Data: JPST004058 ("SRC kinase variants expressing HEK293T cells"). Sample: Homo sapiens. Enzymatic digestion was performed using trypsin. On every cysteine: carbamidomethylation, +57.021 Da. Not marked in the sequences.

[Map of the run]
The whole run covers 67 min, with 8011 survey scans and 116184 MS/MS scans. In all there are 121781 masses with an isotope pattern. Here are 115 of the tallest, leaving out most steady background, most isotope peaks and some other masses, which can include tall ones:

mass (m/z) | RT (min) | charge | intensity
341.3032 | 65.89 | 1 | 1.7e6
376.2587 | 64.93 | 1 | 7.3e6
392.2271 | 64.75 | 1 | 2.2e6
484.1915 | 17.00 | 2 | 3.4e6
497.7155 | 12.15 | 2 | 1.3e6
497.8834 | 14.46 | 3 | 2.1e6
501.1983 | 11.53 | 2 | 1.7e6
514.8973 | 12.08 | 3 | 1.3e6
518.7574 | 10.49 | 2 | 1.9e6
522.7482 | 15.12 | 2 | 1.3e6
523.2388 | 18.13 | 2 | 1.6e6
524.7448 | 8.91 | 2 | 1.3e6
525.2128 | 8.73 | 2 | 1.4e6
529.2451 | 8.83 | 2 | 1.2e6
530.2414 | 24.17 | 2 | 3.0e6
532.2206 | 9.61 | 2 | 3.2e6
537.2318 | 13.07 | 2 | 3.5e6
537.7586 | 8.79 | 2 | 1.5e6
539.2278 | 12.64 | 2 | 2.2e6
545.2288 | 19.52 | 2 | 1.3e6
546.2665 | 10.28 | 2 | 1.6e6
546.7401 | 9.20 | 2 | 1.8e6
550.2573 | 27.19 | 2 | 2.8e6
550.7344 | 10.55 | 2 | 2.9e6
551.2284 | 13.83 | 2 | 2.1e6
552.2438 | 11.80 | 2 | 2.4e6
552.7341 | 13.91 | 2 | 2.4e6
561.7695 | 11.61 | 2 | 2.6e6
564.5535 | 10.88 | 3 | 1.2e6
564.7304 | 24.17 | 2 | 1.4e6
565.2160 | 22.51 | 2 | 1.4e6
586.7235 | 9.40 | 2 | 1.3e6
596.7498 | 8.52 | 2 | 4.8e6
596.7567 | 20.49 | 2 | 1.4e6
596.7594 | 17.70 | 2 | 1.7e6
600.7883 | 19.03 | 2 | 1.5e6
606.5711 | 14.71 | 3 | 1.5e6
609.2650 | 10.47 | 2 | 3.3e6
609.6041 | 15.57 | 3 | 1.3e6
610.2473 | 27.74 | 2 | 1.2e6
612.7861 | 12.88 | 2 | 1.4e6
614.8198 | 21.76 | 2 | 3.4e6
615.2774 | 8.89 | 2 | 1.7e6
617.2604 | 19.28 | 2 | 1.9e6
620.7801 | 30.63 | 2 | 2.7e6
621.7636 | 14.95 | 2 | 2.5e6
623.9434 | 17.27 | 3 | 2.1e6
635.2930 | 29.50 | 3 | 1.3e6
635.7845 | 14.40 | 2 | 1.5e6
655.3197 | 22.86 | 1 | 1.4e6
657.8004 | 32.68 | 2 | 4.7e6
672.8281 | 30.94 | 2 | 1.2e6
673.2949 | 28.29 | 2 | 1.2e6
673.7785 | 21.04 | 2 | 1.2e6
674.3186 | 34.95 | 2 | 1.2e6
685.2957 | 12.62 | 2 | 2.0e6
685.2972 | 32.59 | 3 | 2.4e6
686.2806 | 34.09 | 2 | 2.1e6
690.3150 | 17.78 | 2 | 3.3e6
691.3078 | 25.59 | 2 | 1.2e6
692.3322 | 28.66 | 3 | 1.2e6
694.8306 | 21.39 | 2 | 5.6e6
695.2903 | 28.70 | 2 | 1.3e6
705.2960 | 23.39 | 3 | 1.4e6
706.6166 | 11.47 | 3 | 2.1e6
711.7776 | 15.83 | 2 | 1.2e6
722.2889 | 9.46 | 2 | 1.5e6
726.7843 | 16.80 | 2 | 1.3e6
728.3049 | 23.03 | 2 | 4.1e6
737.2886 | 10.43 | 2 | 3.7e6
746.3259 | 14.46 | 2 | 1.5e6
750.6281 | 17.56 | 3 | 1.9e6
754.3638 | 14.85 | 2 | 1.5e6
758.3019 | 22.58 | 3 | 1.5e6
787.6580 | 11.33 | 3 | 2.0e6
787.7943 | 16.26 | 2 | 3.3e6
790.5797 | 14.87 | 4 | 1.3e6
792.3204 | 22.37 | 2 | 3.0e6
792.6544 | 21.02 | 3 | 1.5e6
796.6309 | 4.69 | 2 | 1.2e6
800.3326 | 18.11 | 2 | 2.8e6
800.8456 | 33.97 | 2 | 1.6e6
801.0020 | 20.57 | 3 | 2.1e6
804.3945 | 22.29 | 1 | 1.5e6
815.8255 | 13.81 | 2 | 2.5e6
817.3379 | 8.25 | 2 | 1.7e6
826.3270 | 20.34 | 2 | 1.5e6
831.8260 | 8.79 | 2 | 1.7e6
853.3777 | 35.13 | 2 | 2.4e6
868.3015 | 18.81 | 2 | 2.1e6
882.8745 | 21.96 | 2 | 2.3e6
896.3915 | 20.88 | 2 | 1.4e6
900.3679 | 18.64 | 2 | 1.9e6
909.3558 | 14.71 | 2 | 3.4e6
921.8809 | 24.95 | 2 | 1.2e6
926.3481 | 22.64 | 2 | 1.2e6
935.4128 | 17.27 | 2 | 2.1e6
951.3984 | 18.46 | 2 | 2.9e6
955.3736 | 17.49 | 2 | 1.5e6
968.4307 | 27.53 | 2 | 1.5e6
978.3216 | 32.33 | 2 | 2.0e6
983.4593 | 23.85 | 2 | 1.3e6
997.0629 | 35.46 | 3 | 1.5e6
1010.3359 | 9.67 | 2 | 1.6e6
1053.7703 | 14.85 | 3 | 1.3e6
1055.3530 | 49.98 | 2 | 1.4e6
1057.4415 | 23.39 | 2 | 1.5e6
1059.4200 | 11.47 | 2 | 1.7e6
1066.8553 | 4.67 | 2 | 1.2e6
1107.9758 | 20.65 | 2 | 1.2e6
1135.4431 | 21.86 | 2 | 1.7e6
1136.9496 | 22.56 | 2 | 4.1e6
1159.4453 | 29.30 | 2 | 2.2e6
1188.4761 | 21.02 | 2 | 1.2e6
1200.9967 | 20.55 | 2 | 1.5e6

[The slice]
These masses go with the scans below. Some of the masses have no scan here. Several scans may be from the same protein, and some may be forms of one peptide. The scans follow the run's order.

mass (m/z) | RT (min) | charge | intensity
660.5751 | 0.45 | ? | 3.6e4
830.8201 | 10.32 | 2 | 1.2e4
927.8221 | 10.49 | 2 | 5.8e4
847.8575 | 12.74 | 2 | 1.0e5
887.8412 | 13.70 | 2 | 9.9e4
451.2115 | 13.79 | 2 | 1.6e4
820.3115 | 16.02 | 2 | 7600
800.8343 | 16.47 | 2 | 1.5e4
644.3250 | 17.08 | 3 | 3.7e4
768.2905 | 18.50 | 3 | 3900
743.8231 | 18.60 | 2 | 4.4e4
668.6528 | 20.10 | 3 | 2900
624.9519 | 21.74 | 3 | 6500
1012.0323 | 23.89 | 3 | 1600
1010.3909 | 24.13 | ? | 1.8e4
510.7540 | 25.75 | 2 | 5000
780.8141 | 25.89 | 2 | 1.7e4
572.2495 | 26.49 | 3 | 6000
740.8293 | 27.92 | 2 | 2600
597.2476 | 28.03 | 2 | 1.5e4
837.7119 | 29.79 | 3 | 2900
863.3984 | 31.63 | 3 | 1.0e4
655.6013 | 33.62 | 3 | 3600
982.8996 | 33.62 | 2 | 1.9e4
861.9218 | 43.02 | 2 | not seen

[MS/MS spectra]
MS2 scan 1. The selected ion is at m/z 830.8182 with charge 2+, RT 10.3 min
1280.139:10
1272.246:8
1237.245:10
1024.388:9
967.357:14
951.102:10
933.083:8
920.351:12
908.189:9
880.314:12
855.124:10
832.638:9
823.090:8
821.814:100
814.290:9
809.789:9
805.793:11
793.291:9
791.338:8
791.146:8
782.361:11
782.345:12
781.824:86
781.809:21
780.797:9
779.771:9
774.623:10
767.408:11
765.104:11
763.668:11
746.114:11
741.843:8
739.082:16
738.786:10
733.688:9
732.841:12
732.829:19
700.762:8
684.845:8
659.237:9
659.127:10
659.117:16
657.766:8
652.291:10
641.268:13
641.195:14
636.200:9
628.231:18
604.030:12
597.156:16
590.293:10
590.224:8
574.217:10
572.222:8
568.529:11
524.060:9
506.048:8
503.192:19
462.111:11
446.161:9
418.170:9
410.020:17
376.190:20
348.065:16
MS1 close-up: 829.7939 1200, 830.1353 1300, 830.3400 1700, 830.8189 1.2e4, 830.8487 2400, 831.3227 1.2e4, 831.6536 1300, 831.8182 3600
ID: QGGYGGSSSSSS[Phospho]YGSGR
Estimated confidence: doubtful, 30%
Competing matches: QGGYGGSSSSSSY[Phospho]GSGR - doubtful, 30%; QGGYGGSSSSS[Phospho]SYGSGR - doubtful, 20%; QGGYGGSSSSSSYGS[Phospho]GR - doubtful, 10%
Protein: Heterogeneous nuclear ribonucleoprotein A1 (HNRNPA1, P09651) (or a close relative)
Annotation (top candidate):
376.190 → y4
446.161 → b5-NH3
503.192 → b6-NH3
590.224 → b7-NH3
628.231 → y13 2+
700.762 → y14-H2O 2+
781.824 → parent-H3PO4 2+
782.345 → y8-H3PO4
793.291 → y7
821.814 → parent-H2O 2+
880.314 → y8
967.357 → y9
1024.388 → b12-H3PO4

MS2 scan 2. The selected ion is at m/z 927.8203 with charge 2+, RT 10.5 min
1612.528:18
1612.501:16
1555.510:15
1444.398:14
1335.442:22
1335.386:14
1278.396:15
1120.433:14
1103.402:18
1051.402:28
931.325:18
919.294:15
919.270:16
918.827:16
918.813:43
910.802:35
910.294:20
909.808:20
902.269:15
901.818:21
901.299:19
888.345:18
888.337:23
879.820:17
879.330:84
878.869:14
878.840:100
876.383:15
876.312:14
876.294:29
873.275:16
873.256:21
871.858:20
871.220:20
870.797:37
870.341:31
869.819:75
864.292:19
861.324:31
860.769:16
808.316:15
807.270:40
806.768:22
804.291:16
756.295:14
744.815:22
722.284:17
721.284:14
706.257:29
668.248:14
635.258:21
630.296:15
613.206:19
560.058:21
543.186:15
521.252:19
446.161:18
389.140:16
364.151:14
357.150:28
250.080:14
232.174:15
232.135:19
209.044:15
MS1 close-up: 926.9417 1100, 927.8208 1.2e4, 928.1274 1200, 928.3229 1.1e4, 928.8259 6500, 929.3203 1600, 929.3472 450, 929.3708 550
ID: NQGGYGGSSSSS[Phospho]SY[Phospho]GSGR
Estimated confidence: doubtful, 15%
Competing matches: NQGGYGGSSSSS[Phospho]SYGS[Phospho]GR - doubtful, 10%; NQGGYGGSS[Phospho]SSSSYGS[Phospho]GR - doubtful, 10%; NQGGYGGSSS[Phospho]SSSYGS[Phospho]GR - doubtful, 10%
Protein: Heterogeneous nuclear ribonucleoprotein A1 (HNRNPA1, P09651) (or a close relative), if the peptide is right
Annotation (top candidate):
357.150 → b4
706.257 → y6
721.284 → b8
806.768 → y16 2+
807.270 → y16 2+ isotope
808.316 → b9
870.797 → y17 2+
873.256 → y7
878.840 → parent-H3PO4 2+
918.813 → parent-H2O 2+
919.294 → parent-NH3 2+
1051.402 → b12-H3PO4
1278.396 → y12
1335.442 → y13
1555.510 → y15
1612.528 → y16

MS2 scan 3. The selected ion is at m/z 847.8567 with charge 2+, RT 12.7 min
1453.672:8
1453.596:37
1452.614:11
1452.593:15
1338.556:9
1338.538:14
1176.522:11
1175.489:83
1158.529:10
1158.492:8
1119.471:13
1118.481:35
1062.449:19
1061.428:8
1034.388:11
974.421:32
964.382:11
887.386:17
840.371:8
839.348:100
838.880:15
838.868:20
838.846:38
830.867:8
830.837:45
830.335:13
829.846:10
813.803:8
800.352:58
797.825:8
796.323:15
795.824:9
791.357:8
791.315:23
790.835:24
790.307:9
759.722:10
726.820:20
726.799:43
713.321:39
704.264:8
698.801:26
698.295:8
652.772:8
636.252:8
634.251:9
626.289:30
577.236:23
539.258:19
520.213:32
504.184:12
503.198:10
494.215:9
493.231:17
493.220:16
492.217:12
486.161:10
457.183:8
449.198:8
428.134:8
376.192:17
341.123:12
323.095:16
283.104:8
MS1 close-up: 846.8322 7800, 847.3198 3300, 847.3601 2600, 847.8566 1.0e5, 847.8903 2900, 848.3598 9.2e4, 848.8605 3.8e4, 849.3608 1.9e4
ID: NQGGYGGSSSSSSYGSGR
Estimated confidence: confident, 99%
Protein: Heterogeneous nuclear ribonucleoprotein A1 (HNRNPA1, P09651) (or a close relative)
Annotation:
283.104 → b3-NH3
376.192 → y4
492.217 → a5
503.198 → b5-NH3
520.213 → b5
539.258 → y5
577.236 → b6
626.289 → y6
634.251 → b7
698.295 → y15 2+
704.264 → b8-NH3
713.321 → y7
726.799 → y16 2+
790.307 → b9-H2O
790.835 → y17 2+
800.352 → y8
838.846 → parent-H2O 2+
839.348 → parent-NH3 2+
887.386 → y9
964.382 → b11-H2O
974.421 → y10
1061.428 → y11
1118.481 → y12
1175.489 → y13
1338.556 → y14
1452.593 → y16

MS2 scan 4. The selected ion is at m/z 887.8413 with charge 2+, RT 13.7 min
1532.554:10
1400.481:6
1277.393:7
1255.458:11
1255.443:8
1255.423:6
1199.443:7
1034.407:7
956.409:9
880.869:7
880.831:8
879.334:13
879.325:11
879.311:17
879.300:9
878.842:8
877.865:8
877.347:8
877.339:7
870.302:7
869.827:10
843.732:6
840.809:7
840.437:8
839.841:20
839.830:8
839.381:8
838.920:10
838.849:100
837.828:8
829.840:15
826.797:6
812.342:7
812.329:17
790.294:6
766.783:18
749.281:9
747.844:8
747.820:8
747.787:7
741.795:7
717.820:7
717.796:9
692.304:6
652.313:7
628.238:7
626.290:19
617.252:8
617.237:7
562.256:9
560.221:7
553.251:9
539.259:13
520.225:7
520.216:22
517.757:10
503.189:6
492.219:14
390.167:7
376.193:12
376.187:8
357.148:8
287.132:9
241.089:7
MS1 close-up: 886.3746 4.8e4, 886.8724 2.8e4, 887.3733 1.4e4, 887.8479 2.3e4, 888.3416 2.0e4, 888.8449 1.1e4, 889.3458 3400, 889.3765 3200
ID: NQGGYGGSSS[Phospho]SSSYGSGR
Estimated confidence: doubtful, 25%
Competing matches: NQGGYGGSSSSS[Phospho]SYGSGR - doubtful, 25%; NQGGYGGSS[Phospho]SSSSYGSGR - doubtful, 20%; NQGGYGGSSSS[Phospho]SSYGSGR - doubtful, 15%
Protein: Heterogeneous nuclear ribonucleoprotein A1 (HNRNPA1, P09651) (or a close relative)
Annotation (top candidate):
357.148 → b4
376.193 → y4
492.219 → a5
503.189 → b5-NH3
520.216 → b5
539.259 → y5
617.237 → b7-NH3
626.290 → y6
628.238 → y13 2+
717.796 → y16-H3PO4 2+
766.783 → y16 2+
838.849 → parent-H3PO4 2+
877.347 → b10-H3PO4
878.842 → parent-H2O 2+
879.325 → parent-NH3 2+
956.409 → y10-H3PO4
1255.458 → y13
1532.554 → y16

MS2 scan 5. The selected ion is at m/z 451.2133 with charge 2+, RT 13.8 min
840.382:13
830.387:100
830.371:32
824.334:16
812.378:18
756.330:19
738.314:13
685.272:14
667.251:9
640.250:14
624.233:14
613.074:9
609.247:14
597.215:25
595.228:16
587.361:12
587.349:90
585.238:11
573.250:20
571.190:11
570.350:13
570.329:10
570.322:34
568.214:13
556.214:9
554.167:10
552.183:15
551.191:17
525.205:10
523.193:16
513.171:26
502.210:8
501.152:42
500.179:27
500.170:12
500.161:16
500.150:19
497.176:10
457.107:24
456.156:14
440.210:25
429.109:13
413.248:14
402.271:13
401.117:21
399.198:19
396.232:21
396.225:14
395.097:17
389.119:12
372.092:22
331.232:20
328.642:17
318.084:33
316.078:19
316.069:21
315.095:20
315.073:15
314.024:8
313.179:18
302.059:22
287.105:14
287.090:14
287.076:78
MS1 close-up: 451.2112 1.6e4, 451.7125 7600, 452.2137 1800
ID: AY[Phospho]GQALAK
Estimated confidence: confident, 99%
Protein: Transketolase (TKT, P29401)
Annotation:
287.076 → a2
315.073 → b2
331.232 → y3
372.092 → b3
402.271 → y4
500.150 → b4
554.167 → b5-NH3
570.322 → y6-NH3
571.190 → b5
587.349 → y6
667.251 → b6-NH3
830.387 → y7

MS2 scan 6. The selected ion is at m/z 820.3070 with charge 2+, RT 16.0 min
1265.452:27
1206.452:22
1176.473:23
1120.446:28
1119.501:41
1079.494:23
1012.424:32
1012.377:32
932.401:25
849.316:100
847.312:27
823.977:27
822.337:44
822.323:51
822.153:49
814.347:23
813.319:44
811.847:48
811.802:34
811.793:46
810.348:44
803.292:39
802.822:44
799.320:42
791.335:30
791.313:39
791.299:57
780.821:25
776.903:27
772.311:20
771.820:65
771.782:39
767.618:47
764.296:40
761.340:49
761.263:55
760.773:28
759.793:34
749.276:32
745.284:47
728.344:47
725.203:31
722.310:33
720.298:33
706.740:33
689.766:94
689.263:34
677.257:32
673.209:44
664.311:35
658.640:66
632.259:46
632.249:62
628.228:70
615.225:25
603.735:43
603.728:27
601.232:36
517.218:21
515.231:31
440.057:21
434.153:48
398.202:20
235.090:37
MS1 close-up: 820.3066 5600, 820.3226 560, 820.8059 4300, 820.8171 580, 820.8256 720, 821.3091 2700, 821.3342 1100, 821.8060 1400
ID: MMNGGHYTY[Phospho]SENR
Estimated confidence: fairly confident, 90%
Protein: Parkinson disease protein 7 (PARK7, Q99497)
Annotation:
235.090 → a2
434.153 → b4
603.735 → y9 2+
628.228 → b6
632.249 → y10 2+
689.263 → y11 2+
791.299 → b7
811.793 → parent-NH3 2+
849.316 → y6
1012.377 → y7
1206.452 → y9

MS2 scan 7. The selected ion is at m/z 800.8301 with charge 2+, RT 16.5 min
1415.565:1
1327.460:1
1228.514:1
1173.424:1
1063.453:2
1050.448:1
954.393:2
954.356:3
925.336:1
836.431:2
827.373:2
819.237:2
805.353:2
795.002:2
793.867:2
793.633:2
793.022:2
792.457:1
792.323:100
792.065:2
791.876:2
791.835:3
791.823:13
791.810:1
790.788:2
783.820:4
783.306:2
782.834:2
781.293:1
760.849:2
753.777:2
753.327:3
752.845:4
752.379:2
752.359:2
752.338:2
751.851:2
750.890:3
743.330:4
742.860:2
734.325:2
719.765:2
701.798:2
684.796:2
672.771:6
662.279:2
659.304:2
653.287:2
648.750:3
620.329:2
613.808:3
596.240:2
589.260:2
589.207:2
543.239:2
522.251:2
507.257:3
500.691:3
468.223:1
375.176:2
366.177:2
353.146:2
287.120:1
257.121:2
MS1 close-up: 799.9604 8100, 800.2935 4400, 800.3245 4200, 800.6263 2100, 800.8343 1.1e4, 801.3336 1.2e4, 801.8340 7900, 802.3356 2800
ID: QGAPGQHSGFEY[Phospho]SR
Estimated confidence: tentative, 40%
Competing matches: QGAPGQHSGFEYS[Phospho]R - doubtful, 30%; QGAPGQHS[Phospho]GFEYSR - doubtful, 15%
Protein: Cystathionine gamma-lyase (CTH, P32929)
Annotation (top candidate):
257.121 → b3
672.771 → y11 2+
751.851 → parent-H3PO4 2+
752.359 → parent-H3PO4 2+ isotope
781.293 → y5
791.823 → parent-H2O 2+
792.323 → parent-NH3 2+
925.336 → y7
1173.424 → y9-NH3
1415.565 → y12

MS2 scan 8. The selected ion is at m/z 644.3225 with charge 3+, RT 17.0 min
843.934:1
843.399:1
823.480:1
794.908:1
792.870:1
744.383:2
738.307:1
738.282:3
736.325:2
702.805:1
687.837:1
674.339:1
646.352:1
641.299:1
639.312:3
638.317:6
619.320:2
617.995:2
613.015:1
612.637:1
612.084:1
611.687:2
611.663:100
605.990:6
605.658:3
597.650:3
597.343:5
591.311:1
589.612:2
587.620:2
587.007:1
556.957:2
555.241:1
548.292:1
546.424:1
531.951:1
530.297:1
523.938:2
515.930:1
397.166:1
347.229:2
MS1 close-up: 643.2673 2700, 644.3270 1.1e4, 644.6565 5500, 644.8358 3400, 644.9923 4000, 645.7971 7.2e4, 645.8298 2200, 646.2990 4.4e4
ID: AVS[Phospho]REDSQRPGAHLTVK
Estimated confidence: fairly confident, 90%
Protein: Heterogeneous nuclear ribonucleoprotein A1 (HNRNPA1, P09651) (or a close relative)
Annotation:
347.229 → y3
531.951 → y14 3+
555.241 → b9 2+
587.620 → y15 3+
597.343 → y11 2+
611.663 → parent-H3PO4 3+
638.317 → parent-H2O 3+
736.325 → b13 2+
738.282 → b6
792.870 → b14 2+
843.399 → b15 2+
843.934 → b16-H3PO4 2+

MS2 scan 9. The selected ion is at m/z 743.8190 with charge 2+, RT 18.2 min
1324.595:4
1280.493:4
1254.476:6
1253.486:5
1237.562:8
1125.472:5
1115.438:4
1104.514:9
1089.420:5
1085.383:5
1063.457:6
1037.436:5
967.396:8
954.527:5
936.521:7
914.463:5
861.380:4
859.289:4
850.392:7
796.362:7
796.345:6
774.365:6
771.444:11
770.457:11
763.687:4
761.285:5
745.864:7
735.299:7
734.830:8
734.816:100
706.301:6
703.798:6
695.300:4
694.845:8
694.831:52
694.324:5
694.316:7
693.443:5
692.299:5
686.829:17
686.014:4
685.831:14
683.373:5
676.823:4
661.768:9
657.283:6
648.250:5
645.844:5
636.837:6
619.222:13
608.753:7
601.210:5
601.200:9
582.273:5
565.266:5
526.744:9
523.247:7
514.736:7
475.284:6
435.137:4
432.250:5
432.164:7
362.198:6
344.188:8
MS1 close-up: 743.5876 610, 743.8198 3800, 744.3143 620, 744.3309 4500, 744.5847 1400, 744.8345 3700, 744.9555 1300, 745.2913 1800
ID: ERS[Phospho]PS[Phospho]PPTIQSK
Estimated confidence: leaning, 75%
Competing matches: ERS[Phospho]PSPPT[Phospho]IQSK - doubtful, 10%
Protein: Genetic suppressor element 1 (GSE1, Q14687)
Annotation (top candidate):
344.188 → y3-H2O
362.198 → y3
435.137 → b3-H2O
475.284 → y4
619.222 → b5-H3PO4
661.768 → b11-H2O 2+
694.831 → parent-H3PO4 2+
734.816 → parent-H2O 2+
735.299 → parent-NH3 2+
936.521 → y9-H3PO4
1253.486 → b10

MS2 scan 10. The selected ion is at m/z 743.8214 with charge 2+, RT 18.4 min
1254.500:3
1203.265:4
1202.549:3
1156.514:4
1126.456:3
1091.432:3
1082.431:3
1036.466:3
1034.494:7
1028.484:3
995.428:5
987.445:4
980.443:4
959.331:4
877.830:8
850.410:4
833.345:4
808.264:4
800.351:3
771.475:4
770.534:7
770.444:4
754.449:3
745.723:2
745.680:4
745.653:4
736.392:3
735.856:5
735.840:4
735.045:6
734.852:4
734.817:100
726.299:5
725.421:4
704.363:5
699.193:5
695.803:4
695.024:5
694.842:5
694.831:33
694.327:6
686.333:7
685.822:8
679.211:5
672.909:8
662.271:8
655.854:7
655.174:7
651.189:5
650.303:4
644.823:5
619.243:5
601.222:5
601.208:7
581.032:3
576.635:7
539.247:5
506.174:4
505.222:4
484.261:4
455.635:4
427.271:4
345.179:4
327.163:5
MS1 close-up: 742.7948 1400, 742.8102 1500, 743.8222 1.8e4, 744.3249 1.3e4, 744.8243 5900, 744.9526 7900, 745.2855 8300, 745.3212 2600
ID: ERS[Phospho]PS[Phospho]PPTIQSK
Estimated confidence: doubtful, 30%
Competing matches: ERS[Phospho]PSPPTIQS[Phospho]K - doubtful, 15%; ERS[Phospho]PSPPT[Phospho]IQSK - doubtful, 10%
Protein: Genetic suppressor element 1 (GSE1, Q14687), if the peptide is right
Annotation (top candidate):
345.179 → y3-NH3
694.831 → parent-H3PO4 2+
699.193 → b5-H2O
734.817 → parent-H2O 2+
770.444 → y7
1034.494 → y9

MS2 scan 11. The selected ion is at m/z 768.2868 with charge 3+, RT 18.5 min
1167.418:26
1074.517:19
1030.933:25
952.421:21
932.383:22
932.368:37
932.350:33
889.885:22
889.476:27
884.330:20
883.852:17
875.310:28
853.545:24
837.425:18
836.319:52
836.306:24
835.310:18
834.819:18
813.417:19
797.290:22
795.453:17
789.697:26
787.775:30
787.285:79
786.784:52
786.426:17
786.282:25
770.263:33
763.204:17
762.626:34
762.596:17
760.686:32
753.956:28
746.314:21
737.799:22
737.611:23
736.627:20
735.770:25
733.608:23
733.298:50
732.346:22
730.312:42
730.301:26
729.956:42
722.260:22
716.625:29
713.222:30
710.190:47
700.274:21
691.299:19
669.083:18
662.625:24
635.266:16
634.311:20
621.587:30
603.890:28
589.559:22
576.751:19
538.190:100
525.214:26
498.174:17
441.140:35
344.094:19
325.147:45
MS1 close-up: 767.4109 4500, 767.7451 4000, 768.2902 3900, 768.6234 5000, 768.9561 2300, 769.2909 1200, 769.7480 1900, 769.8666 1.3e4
ID: DHMNASAQGHS[Phospho]PEEPPPPSS[Phospho]A
Estimated confidence: tentative, 40%
Competing matches: DHMNASAQGHS[Phospho]PEEPPPPS[Phospho]SA - tentative, 40%
Protein: BLOC-1-related complex subunit 8 (BORCS8, Q96FH0), if the peptide is right
Annotation (top candidate):
441.140 → y4
498.174 → b4
525.214 → b10 2+
538.190 → y5
634.311 → y7-H3PO4
786.282 → b14 2+
834.819 → b15 2+

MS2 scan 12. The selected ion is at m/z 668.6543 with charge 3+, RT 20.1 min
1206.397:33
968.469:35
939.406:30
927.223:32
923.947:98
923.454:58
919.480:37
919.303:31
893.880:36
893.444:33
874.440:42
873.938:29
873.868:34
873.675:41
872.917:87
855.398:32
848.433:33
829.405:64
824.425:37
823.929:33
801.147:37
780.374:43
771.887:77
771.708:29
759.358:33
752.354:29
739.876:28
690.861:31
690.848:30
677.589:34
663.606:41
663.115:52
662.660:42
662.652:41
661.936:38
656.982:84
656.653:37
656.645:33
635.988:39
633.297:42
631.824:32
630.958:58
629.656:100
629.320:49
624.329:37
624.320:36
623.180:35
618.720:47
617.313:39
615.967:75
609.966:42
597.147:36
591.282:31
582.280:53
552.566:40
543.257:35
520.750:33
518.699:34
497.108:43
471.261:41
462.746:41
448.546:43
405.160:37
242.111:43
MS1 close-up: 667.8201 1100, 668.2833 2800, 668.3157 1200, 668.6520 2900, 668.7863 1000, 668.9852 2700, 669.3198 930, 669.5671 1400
ID: ASTSDYQVISDRQT[Phospho]PKK
Estimated confidence: tentative, 50%
Competing matches: ASTSDYQVIS[Phospho]DRQTPKK - doubtful, 35%; ASTSDY[Phospho]QVISDRQTPKK - doubtful, 5%
Protein: Nucleoporin NUP35 (NUP35, Q8NFH5)
Annotation (top candidate):
242.111 → b3-H2O
471.261 → y8-H3PO4 2+
582.280 → y14 3+
615.967 → y15 3+
617.313 → y10-H2O 2+
635.988 → parent-H3PO4 3+
662.652 → parent-H2O 3+
771.887 → y12 2+
823.929 → y14-H3PO4 2+
824.425 → y14-H3PO4 2+ isotope
829.405 → y13 2+
872.917 → y14 2+
874.440 → y15-H3PO4 2+
923.454 → y15 2+

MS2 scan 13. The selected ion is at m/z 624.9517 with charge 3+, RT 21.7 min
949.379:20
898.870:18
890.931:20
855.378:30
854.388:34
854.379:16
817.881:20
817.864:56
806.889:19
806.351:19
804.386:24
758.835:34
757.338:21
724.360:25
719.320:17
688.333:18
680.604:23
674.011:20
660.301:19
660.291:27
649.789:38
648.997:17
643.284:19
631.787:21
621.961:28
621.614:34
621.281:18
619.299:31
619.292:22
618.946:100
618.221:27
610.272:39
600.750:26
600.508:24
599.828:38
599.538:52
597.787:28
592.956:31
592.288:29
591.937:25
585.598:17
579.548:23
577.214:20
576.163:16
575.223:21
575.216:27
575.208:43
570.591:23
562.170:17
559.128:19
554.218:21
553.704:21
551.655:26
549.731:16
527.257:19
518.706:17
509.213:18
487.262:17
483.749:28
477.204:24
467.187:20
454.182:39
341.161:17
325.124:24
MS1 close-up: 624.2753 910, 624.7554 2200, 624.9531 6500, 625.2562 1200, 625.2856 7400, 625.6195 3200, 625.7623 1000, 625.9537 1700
ID: THTDVGLLEY[Phospho]QHHSR
Estimated confidence: confident, 99%
Protein: Nuclear receptor corepressor 2 (NCOR2, Q9Y618)
Annotation:
454.182 → y6 2+
483.749 → b9 2+
518.706 → y7 2+
592.288 → parent-H3PO4 3+
618.946 → parent-H2O 3+
631.787 → y9 2+
660.291 → b11-H2O 2+
660.301 → y10 2+
724.360 → b7
758.835 → y12-NH3 2+
806.351 → b13 2+
817.864 → y13 2+

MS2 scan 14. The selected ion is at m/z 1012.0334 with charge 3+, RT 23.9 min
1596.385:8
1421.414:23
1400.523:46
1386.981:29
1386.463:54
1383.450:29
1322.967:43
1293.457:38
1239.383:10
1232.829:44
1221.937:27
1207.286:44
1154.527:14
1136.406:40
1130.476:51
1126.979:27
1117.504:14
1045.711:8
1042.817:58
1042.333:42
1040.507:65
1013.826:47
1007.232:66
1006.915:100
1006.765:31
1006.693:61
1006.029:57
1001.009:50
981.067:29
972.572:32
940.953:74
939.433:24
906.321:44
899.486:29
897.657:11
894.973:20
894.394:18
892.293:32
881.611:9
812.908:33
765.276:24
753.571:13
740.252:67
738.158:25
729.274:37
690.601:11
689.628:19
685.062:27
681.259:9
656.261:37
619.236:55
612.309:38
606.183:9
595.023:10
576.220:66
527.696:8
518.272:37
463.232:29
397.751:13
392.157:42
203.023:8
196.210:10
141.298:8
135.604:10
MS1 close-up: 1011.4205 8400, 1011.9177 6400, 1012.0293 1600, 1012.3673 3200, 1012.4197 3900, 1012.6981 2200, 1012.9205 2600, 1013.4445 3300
ID: GGGGYGGSGDGY[Phospho]NGFGNDGGY[Phospho]GGGGPGYSGGSR
Estimated confidence: tentative, 50%
Protein: Heterogeneous nuclear ribonucleoprotein A1 (HNRNPA1, P09651), if the peptide is right
Annotation:
392.157 → b5
463.232 → y5
765.276 → b10
894.394 → y10
1006.029 → parent-H2O 3+
1293.457 → y27 2+
1383.450 → b15

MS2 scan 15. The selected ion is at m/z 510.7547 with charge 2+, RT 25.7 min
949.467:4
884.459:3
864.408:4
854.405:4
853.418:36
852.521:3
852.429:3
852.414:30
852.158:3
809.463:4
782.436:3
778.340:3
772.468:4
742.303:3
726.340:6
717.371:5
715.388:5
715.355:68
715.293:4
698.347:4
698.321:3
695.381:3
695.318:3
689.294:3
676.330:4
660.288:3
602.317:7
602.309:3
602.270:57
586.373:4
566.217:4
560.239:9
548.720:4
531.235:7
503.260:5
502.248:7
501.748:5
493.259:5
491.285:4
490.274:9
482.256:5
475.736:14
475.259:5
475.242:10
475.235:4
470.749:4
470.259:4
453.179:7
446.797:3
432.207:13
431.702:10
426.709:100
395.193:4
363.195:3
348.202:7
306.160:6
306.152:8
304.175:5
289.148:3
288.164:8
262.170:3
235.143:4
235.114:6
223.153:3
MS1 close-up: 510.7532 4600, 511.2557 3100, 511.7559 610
ID: APHLAY[Phospho]LR
Estimated confidence: confident, 99%
Protein: Acetyl-CoA acetyltransferase, cytosolic (ACAT2, Q9BWD1)
Annotation:
306.152 → b3
348.202 → internal PHL
426.709 → y6 2+
475.235 → y7 2+
490.274 → b5
501.748 → parent-H2O 2+
502.248 → parent-NH3 2+
531.235 → y3
602.270 → y4
698.321 → y5-NH3
715.293 → b6-H2O
715.355 → y5
852.414 → y6
949.467 → y7

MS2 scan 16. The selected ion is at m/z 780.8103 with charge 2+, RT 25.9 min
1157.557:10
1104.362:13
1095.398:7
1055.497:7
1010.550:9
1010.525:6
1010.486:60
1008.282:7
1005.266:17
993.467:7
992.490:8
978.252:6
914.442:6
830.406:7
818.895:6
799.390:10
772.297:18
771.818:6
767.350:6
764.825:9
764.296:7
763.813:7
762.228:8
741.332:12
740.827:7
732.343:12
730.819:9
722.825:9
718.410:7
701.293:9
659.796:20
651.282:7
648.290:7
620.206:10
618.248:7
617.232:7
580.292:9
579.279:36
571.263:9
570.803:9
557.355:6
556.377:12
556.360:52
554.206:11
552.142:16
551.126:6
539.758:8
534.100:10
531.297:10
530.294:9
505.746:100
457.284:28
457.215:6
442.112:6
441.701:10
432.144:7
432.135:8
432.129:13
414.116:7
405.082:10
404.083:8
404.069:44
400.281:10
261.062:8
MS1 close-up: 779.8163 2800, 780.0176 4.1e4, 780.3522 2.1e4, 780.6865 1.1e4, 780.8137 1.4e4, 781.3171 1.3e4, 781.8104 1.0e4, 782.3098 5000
ID: Y[Phospho]CFPNY[Phospho]VGRPK
Estimated confidence: confident, 99%
Protein: Alpha-centractin (ACTR1A, P61163) (or a close relative)
Annotation:
404.069 → b2
457.215 → y7 2+
457.284 → y4
505.746 → y8 2+
554.206 → internal PNY[Phospho]V
556.360 → y5
579.279 → y9 2+
762.228 → b5
771.818 → parent-H2O 2+
772.297 → parent-NH3 2+
799.390 → y6
993.467 → y8-NH3
1005.266 → b6
1010.486 → y8
1157.557 → y9

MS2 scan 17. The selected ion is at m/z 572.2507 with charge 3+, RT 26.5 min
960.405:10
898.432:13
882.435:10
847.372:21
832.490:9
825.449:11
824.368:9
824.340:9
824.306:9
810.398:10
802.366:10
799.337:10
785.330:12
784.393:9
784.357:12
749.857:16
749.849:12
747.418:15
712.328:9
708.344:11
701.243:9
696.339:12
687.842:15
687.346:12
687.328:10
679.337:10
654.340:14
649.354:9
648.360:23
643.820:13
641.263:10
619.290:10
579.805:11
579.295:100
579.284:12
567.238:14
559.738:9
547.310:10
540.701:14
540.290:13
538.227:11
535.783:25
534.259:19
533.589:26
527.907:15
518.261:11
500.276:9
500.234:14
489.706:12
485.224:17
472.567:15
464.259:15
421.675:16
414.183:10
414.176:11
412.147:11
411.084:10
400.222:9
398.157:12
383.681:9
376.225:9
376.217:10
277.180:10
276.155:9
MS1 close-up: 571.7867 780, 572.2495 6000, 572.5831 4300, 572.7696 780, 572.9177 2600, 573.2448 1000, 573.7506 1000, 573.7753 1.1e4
ID: ENS[Phospho]FSADHVTTAVEK
Estimated confidence: leaning, 70%
Competing matches: ENSFS[Phospho]ADHVTTAVEK - doubtful, 30%
Protein: Microtubule-associated protein 9 (MAP9, Q49MG5)
Annotation (top candidate):
276.155 → y2
411.084 → b3
535.783 → y10 2+
547.310 → y5
579.295 → y11 2+
643.820 → y12-H2O 2+
648.360 → y6
687.346 → y13-H3PO4 2+
687.842 → y13-H3PO4 2+ isotope
747.418 → y7
784.357 → y14-H2O 2+

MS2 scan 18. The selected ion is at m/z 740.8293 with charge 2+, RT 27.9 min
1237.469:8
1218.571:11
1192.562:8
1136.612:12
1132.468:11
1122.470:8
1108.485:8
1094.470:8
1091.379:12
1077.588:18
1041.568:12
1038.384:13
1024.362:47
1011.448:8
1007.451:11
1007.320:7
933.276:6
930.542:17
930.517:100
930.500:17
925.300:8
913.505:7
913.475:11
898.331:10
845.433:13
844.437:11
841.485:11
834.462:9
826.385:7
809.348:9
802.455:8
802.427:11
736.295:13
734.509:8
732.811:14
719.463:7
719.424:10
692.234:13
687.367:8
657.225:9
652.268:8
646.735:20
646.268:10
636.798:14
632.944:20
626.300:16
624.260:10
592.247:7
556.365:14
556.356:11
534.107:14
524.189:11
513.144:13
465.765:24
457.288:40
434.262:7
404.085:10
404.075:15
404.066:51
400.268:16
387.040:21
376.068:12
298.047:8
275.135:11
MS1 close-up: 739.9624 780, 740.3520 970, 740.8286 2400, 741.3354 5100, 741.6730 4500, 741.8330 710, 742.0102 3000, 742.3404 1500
Against scan 16, the neutral mass is about 79.96 Da lighter. The peaks in common include that scan's b2, y4 and y5. Shifted by that mass, divided by the ion's charge: that scan's b6 to 925.300, y6 to 719.424, y8 to 930.517, y8 2+ to 465.765, y9 to 1077.588.
ID: Y[Phospho]CFPNYVGRPK
Estimated confidence: confident, 99%
Protein: Alpha-centractin (ACTR1A, P61163) (or a close relative)
Annotation:
376.068 → a2
400.268 → y3
404.066 → b2
457.288 → y4
465.765 → y8 2+
556.356 → y5
719.424 → y6
913.475 → y8-NH3
925.300 → b6
930.517 → y8
1007.320 → b7-NH3
1024.362 → b7
1077.588 → y9
1237.469 → b9

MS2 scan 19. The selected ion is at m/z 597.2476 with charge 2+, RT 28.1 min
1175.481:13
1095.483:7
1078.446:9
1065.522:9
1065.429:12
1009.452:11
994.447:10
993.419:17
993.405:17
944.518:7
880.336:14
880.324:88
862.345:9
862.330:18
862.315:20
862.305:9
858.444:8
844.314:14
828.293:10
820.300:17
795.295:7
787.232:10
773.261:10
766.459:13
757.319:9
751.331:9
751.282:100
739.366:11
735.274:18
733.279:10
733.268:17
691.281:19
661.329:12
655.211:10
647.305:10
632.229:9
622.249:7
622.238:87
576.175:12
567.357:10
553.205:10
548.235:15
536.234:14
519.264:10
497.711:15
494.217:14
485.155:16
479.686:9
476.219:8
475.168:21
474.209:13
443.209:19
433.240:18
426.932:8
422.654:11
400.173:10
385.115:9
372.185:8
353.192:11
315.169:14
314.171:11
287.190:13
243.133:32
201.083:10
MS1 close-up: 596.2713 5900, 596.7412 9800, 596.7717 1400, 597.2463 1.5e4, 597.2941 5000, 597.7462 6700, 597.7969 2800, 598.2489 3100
ID: EALEEFY[Phospho]GR
Estimated confidence: confident, 99%
Protein: Diphthine methyl ester synthase (DPH5, Q9H2P9)
Annotation:
201.083 → b2
314.171 → b3
443.209 → b4
475.168 → y3
622.238 → y4
733.268 → y5-H2O
751.282 → y5
862.315 → y6-H2O
880.324 → y6
993.405 → y7

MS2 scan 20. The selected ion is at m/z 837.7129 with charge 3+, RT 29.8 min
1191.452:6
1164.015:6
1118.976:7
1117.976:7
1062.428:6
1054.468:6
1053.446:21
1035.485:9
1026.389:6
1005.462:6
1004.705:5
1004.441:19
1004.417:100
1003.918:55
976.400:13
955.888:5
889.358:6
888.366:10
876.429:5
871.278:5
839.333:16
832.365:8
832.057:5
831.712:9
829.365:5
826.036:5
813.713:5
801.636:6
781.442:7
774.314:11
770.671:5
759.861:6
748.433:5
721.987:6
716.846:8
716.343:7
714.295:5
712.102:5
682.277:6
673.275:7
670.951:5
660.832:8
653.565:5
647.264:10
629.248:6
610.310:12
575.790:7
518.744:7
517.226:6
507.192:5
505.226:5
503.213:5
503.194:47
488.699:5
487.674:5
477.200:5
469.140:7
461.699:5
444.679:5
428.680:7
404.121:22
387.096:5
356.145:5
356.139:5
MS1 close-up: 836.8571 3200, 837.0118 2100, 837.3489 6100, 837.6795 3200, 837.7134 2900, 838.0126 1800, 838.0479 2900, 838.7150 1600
ID: NAEDVQHQILATESSNQEY[Phospho]VR
Estimated confidence: fairly confident, 90%
Protein: Hyaluronan mediated motility receptor (HMMR, O75330)
Annotation:
444.679 → y6 2+
461.699 → b8 2+
517.226 → y3
610.310 → b11 2+
660.832 → b12 2+
673.275 → y11-H2O 2+
682.277 → y11 2+
716.343 → b13-H2O 2+
716.846 → b13-NH3 2+
759.861 → b14-H2O 2+
774.314 → y5
831.712 → parent-H2O 3+
888.366 → y6
1035.485 → b9
1062.428 → y8
1191.452 → y9

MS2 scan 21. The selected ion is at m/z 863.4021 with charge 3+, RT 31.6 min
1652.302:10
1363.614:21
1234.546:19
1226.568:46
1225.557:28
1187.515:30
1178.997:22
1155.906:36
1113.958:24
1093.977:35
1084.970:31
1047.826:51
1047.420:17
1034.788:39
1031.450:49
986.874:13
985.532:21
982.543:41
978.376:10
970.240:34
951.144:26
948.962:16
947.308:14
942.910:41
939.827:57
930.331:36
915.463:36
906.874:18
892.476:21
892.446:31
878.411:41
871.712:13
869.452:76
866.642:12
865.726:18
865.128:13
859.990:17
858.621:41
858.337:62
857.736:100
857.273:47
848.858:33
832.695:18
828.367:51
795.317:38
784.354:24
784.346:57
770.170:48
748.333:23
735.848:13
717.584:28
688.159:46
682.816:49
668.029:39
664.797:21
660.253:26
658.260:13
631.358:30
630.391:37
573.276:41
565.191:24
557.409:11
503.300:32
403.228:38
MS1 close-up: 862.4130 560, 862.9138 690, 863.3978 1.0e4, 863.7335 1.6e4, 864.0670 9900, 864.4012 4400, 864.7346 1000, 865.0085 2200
ID: TSRPENAIIY[Phospho]NNNEDFQVGQAK
Estimated confidence: fairly confident, 90%
Protein: Transketolase (TKT, P29401)
Annotation:
403.228 → y4
784.346 → b13 2+
795.317 → y13-NH3 2+
848.858 → b14 2+
869.452 → b8
892.446 → y8
982.543 → b9
1084.970 → b18-NH3 2+
1225.557 → b10
1363.614 → y12

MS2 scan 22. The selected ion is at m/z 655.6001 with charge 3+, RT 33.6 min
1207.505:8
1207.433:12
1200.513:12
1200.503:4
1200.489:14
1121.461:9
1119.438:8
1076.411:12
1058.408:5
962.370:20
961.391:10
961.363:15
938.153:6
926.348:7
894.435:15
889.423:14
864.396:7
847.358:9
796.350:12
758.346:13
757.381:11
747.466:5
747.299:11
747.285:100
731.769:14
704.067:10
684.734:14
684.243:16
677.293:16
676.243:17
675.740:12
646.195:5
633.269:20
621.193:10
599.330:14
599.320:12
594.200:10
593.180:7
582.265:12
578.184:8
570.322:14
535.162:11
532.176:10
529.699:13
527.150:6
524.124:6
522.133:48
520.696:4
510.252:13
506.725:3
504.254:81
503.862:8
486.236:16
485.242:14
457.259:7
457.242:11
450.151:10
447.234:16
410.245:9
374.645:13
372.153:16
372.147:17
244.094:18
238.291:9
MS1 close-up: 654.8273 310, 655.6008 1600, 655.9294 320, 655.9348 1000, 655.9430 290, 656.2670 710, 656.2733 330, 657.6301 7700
ID: AGDQIICMDDVY[Phospho]GGTNR
Estimated confidence: confident, 99%
Protein: Cystathionine gamma-lyase (CTH, P32929)
Annotation:
244.094 → b3
372.153 → b4
447.234 → y4
457.242 → a5
485.242 → b5
504.254 → y5
522.133 → internal CMDD
529.699 → y9-H2O 2+
675.740 → y11-NH3 2+
676.243 → y11-NH3 2+ isotope
684.243 → y11 2+
747.285 → y6
758.346 → b7
961.391 → y8
1058.408 → y9-H2O
1076.411 → y9
1119.438 → b10
1200.503 → b11-H2O

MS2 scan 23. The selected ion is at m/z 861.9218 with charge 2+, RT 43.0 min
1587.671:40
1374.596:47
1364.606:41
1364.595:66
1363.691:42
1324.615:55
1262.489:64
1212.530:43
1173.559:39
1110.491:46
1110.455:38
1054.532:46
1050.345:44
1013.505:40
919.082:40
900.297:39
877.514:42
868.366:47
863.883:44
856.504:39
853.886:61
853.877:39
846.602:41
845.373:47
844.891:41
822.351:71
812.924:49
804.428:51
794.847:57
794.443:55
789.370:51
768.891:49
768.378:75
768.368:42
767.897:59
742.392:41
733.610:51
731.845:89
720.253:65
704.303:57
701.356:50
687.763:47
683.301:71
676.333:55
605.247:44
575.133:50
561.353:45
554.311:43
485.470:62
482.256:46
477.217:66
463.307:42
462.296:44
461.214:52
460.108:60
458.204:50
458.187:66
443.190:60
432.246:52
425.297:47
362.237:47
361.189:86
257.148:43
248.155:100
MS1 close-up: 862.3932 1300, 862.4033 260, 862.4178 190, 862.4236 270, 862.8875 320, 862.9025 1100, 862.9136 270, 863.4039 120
ID: STPLTLEIS[Phospho]PDNSLR
Estimated confidence: fairly confident, 90%
Protein: E3 ubiquitin-protein ligase PDZRN3 (PDZRN3, Q9UPQ7)
Annotation:
482.256 → b5-H2O
701.356 → y6
742.392 → b7
812.924 → parent-H3PO4 2+
868.366 → y7
1110.491 → y9
1324.615 → y11

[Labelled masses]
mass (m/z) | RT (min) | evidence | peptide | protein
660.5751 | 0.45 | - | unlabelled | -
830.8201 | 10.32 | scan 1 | QGGYGGSSSSSS[Phospho]YGSGR (site uncertain) | HNRNPA1 (or a close relative)
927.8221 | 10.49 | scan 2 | NQGGYGGSSSSS[Phospho]SY[Phospho]GSGR (only a guess) | HNRNPA1 (or a close relative), if the peptide is right
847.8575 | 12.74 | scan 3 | NQGGYGGSSSSSSYGSGR | HNRNPA1 (or a close relative)
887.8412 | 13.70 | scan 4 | NQGGYGGSSS[Phospho]SSSYGSGR (site uncertain) | HNRNPA1 (or a close relative)
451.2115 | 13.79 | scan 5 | AY[Phospho]GQALAK | TKT
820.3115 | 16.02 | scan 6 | MMNGGHYTY[Phospho]SENR | PARK7
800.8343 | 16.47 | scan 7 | QGAPGQHSGFEY[Phospho]SR (site uncertain) | CTH
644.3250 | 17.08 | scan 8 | AVS[Phospho]REDSQRPGAHLTVK | HNRNPA1 (or a close relative)
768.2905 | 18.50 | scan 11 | DHMNASAQGHS[Phospho]PEEPPPPSS[Phospho]A (only a guess) | BORCS8, if the peptide is right
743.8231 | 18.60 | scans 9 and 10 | ERS[Phospho]PS[Phospho]PPTIQSK (site uncertain) | GSE1
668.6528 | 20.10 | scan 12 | ASTSDYQVISDRQT[Phospho]PKK (site uncertain) | NUP35
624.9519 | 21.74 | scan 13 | THTDVGLLEY[Phospho]QHHSR | NCOR2
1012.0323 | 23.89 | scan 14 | GGGGYGGSGDGY[Phospho]NGFGNDGGY[Phospho]GGGGPGYSGGSR (uncertain) | HNRNPA1, if the peptide is right
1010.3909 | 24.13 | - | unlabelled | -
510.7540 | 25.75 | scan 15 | APHLAY[Phospho]LR | ACAT2
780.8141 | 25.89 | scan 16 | Y[Phospho]CFPNY[Phospho]VGRPK | ACTR1A (or a close relative)
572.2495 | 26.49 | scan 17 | ENS[Phospho]FSADHVTTAVEK (site uncertain) | MAP9
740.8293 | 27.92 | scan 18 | Y[Phospho]CFPNYVGRPK | ACTR1A (or a close relative)
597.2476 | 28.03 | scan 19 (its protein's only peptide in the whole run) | EALEEFY[Phospho]GR | DPH5 (rests on one peptide)
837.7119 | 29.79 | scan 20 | NAEDVQHQILATESSNQEY[Phospho]VR | HMMR
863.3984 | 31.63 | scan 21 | TSRPENAIIY[Phospho]NNNEDFQVGQAK | TKT
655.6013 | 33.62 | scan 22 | AGDQIICMDDVY[Phospho]GGTNR | CTH
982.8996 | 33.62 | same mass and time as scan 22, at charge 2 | AGDQIICMDDVY[Phospho]GGTNR | CTH
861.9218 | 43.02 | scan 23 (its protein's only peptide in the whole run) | STPLTLEIS[Phospho]PDNSLR | PDZRN3 (rests on one peptide)

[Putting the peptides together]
- Scans 1, 3, 4 and 8: 3 peptides of Heterogeneous nuclear ribonucleoprotein A1 (HNRNPA1, P09651). These scans cover residues 89-105 and 353-370 of its 372 residues. Each could also come from a close relative. Scans 2 and 14 may belong here too.
- Scans 5 and 21: 2 peptides of Transketolase (TKT, P29401). These scans cover residues 320-327 and 472-493 of its 623 residues.
- Scans 7 and 22: 2 peptides of Cystathionine gamma-lyase (CTH, P32929). These scans cover residues 49-62 and 103-119 of its 405 residues.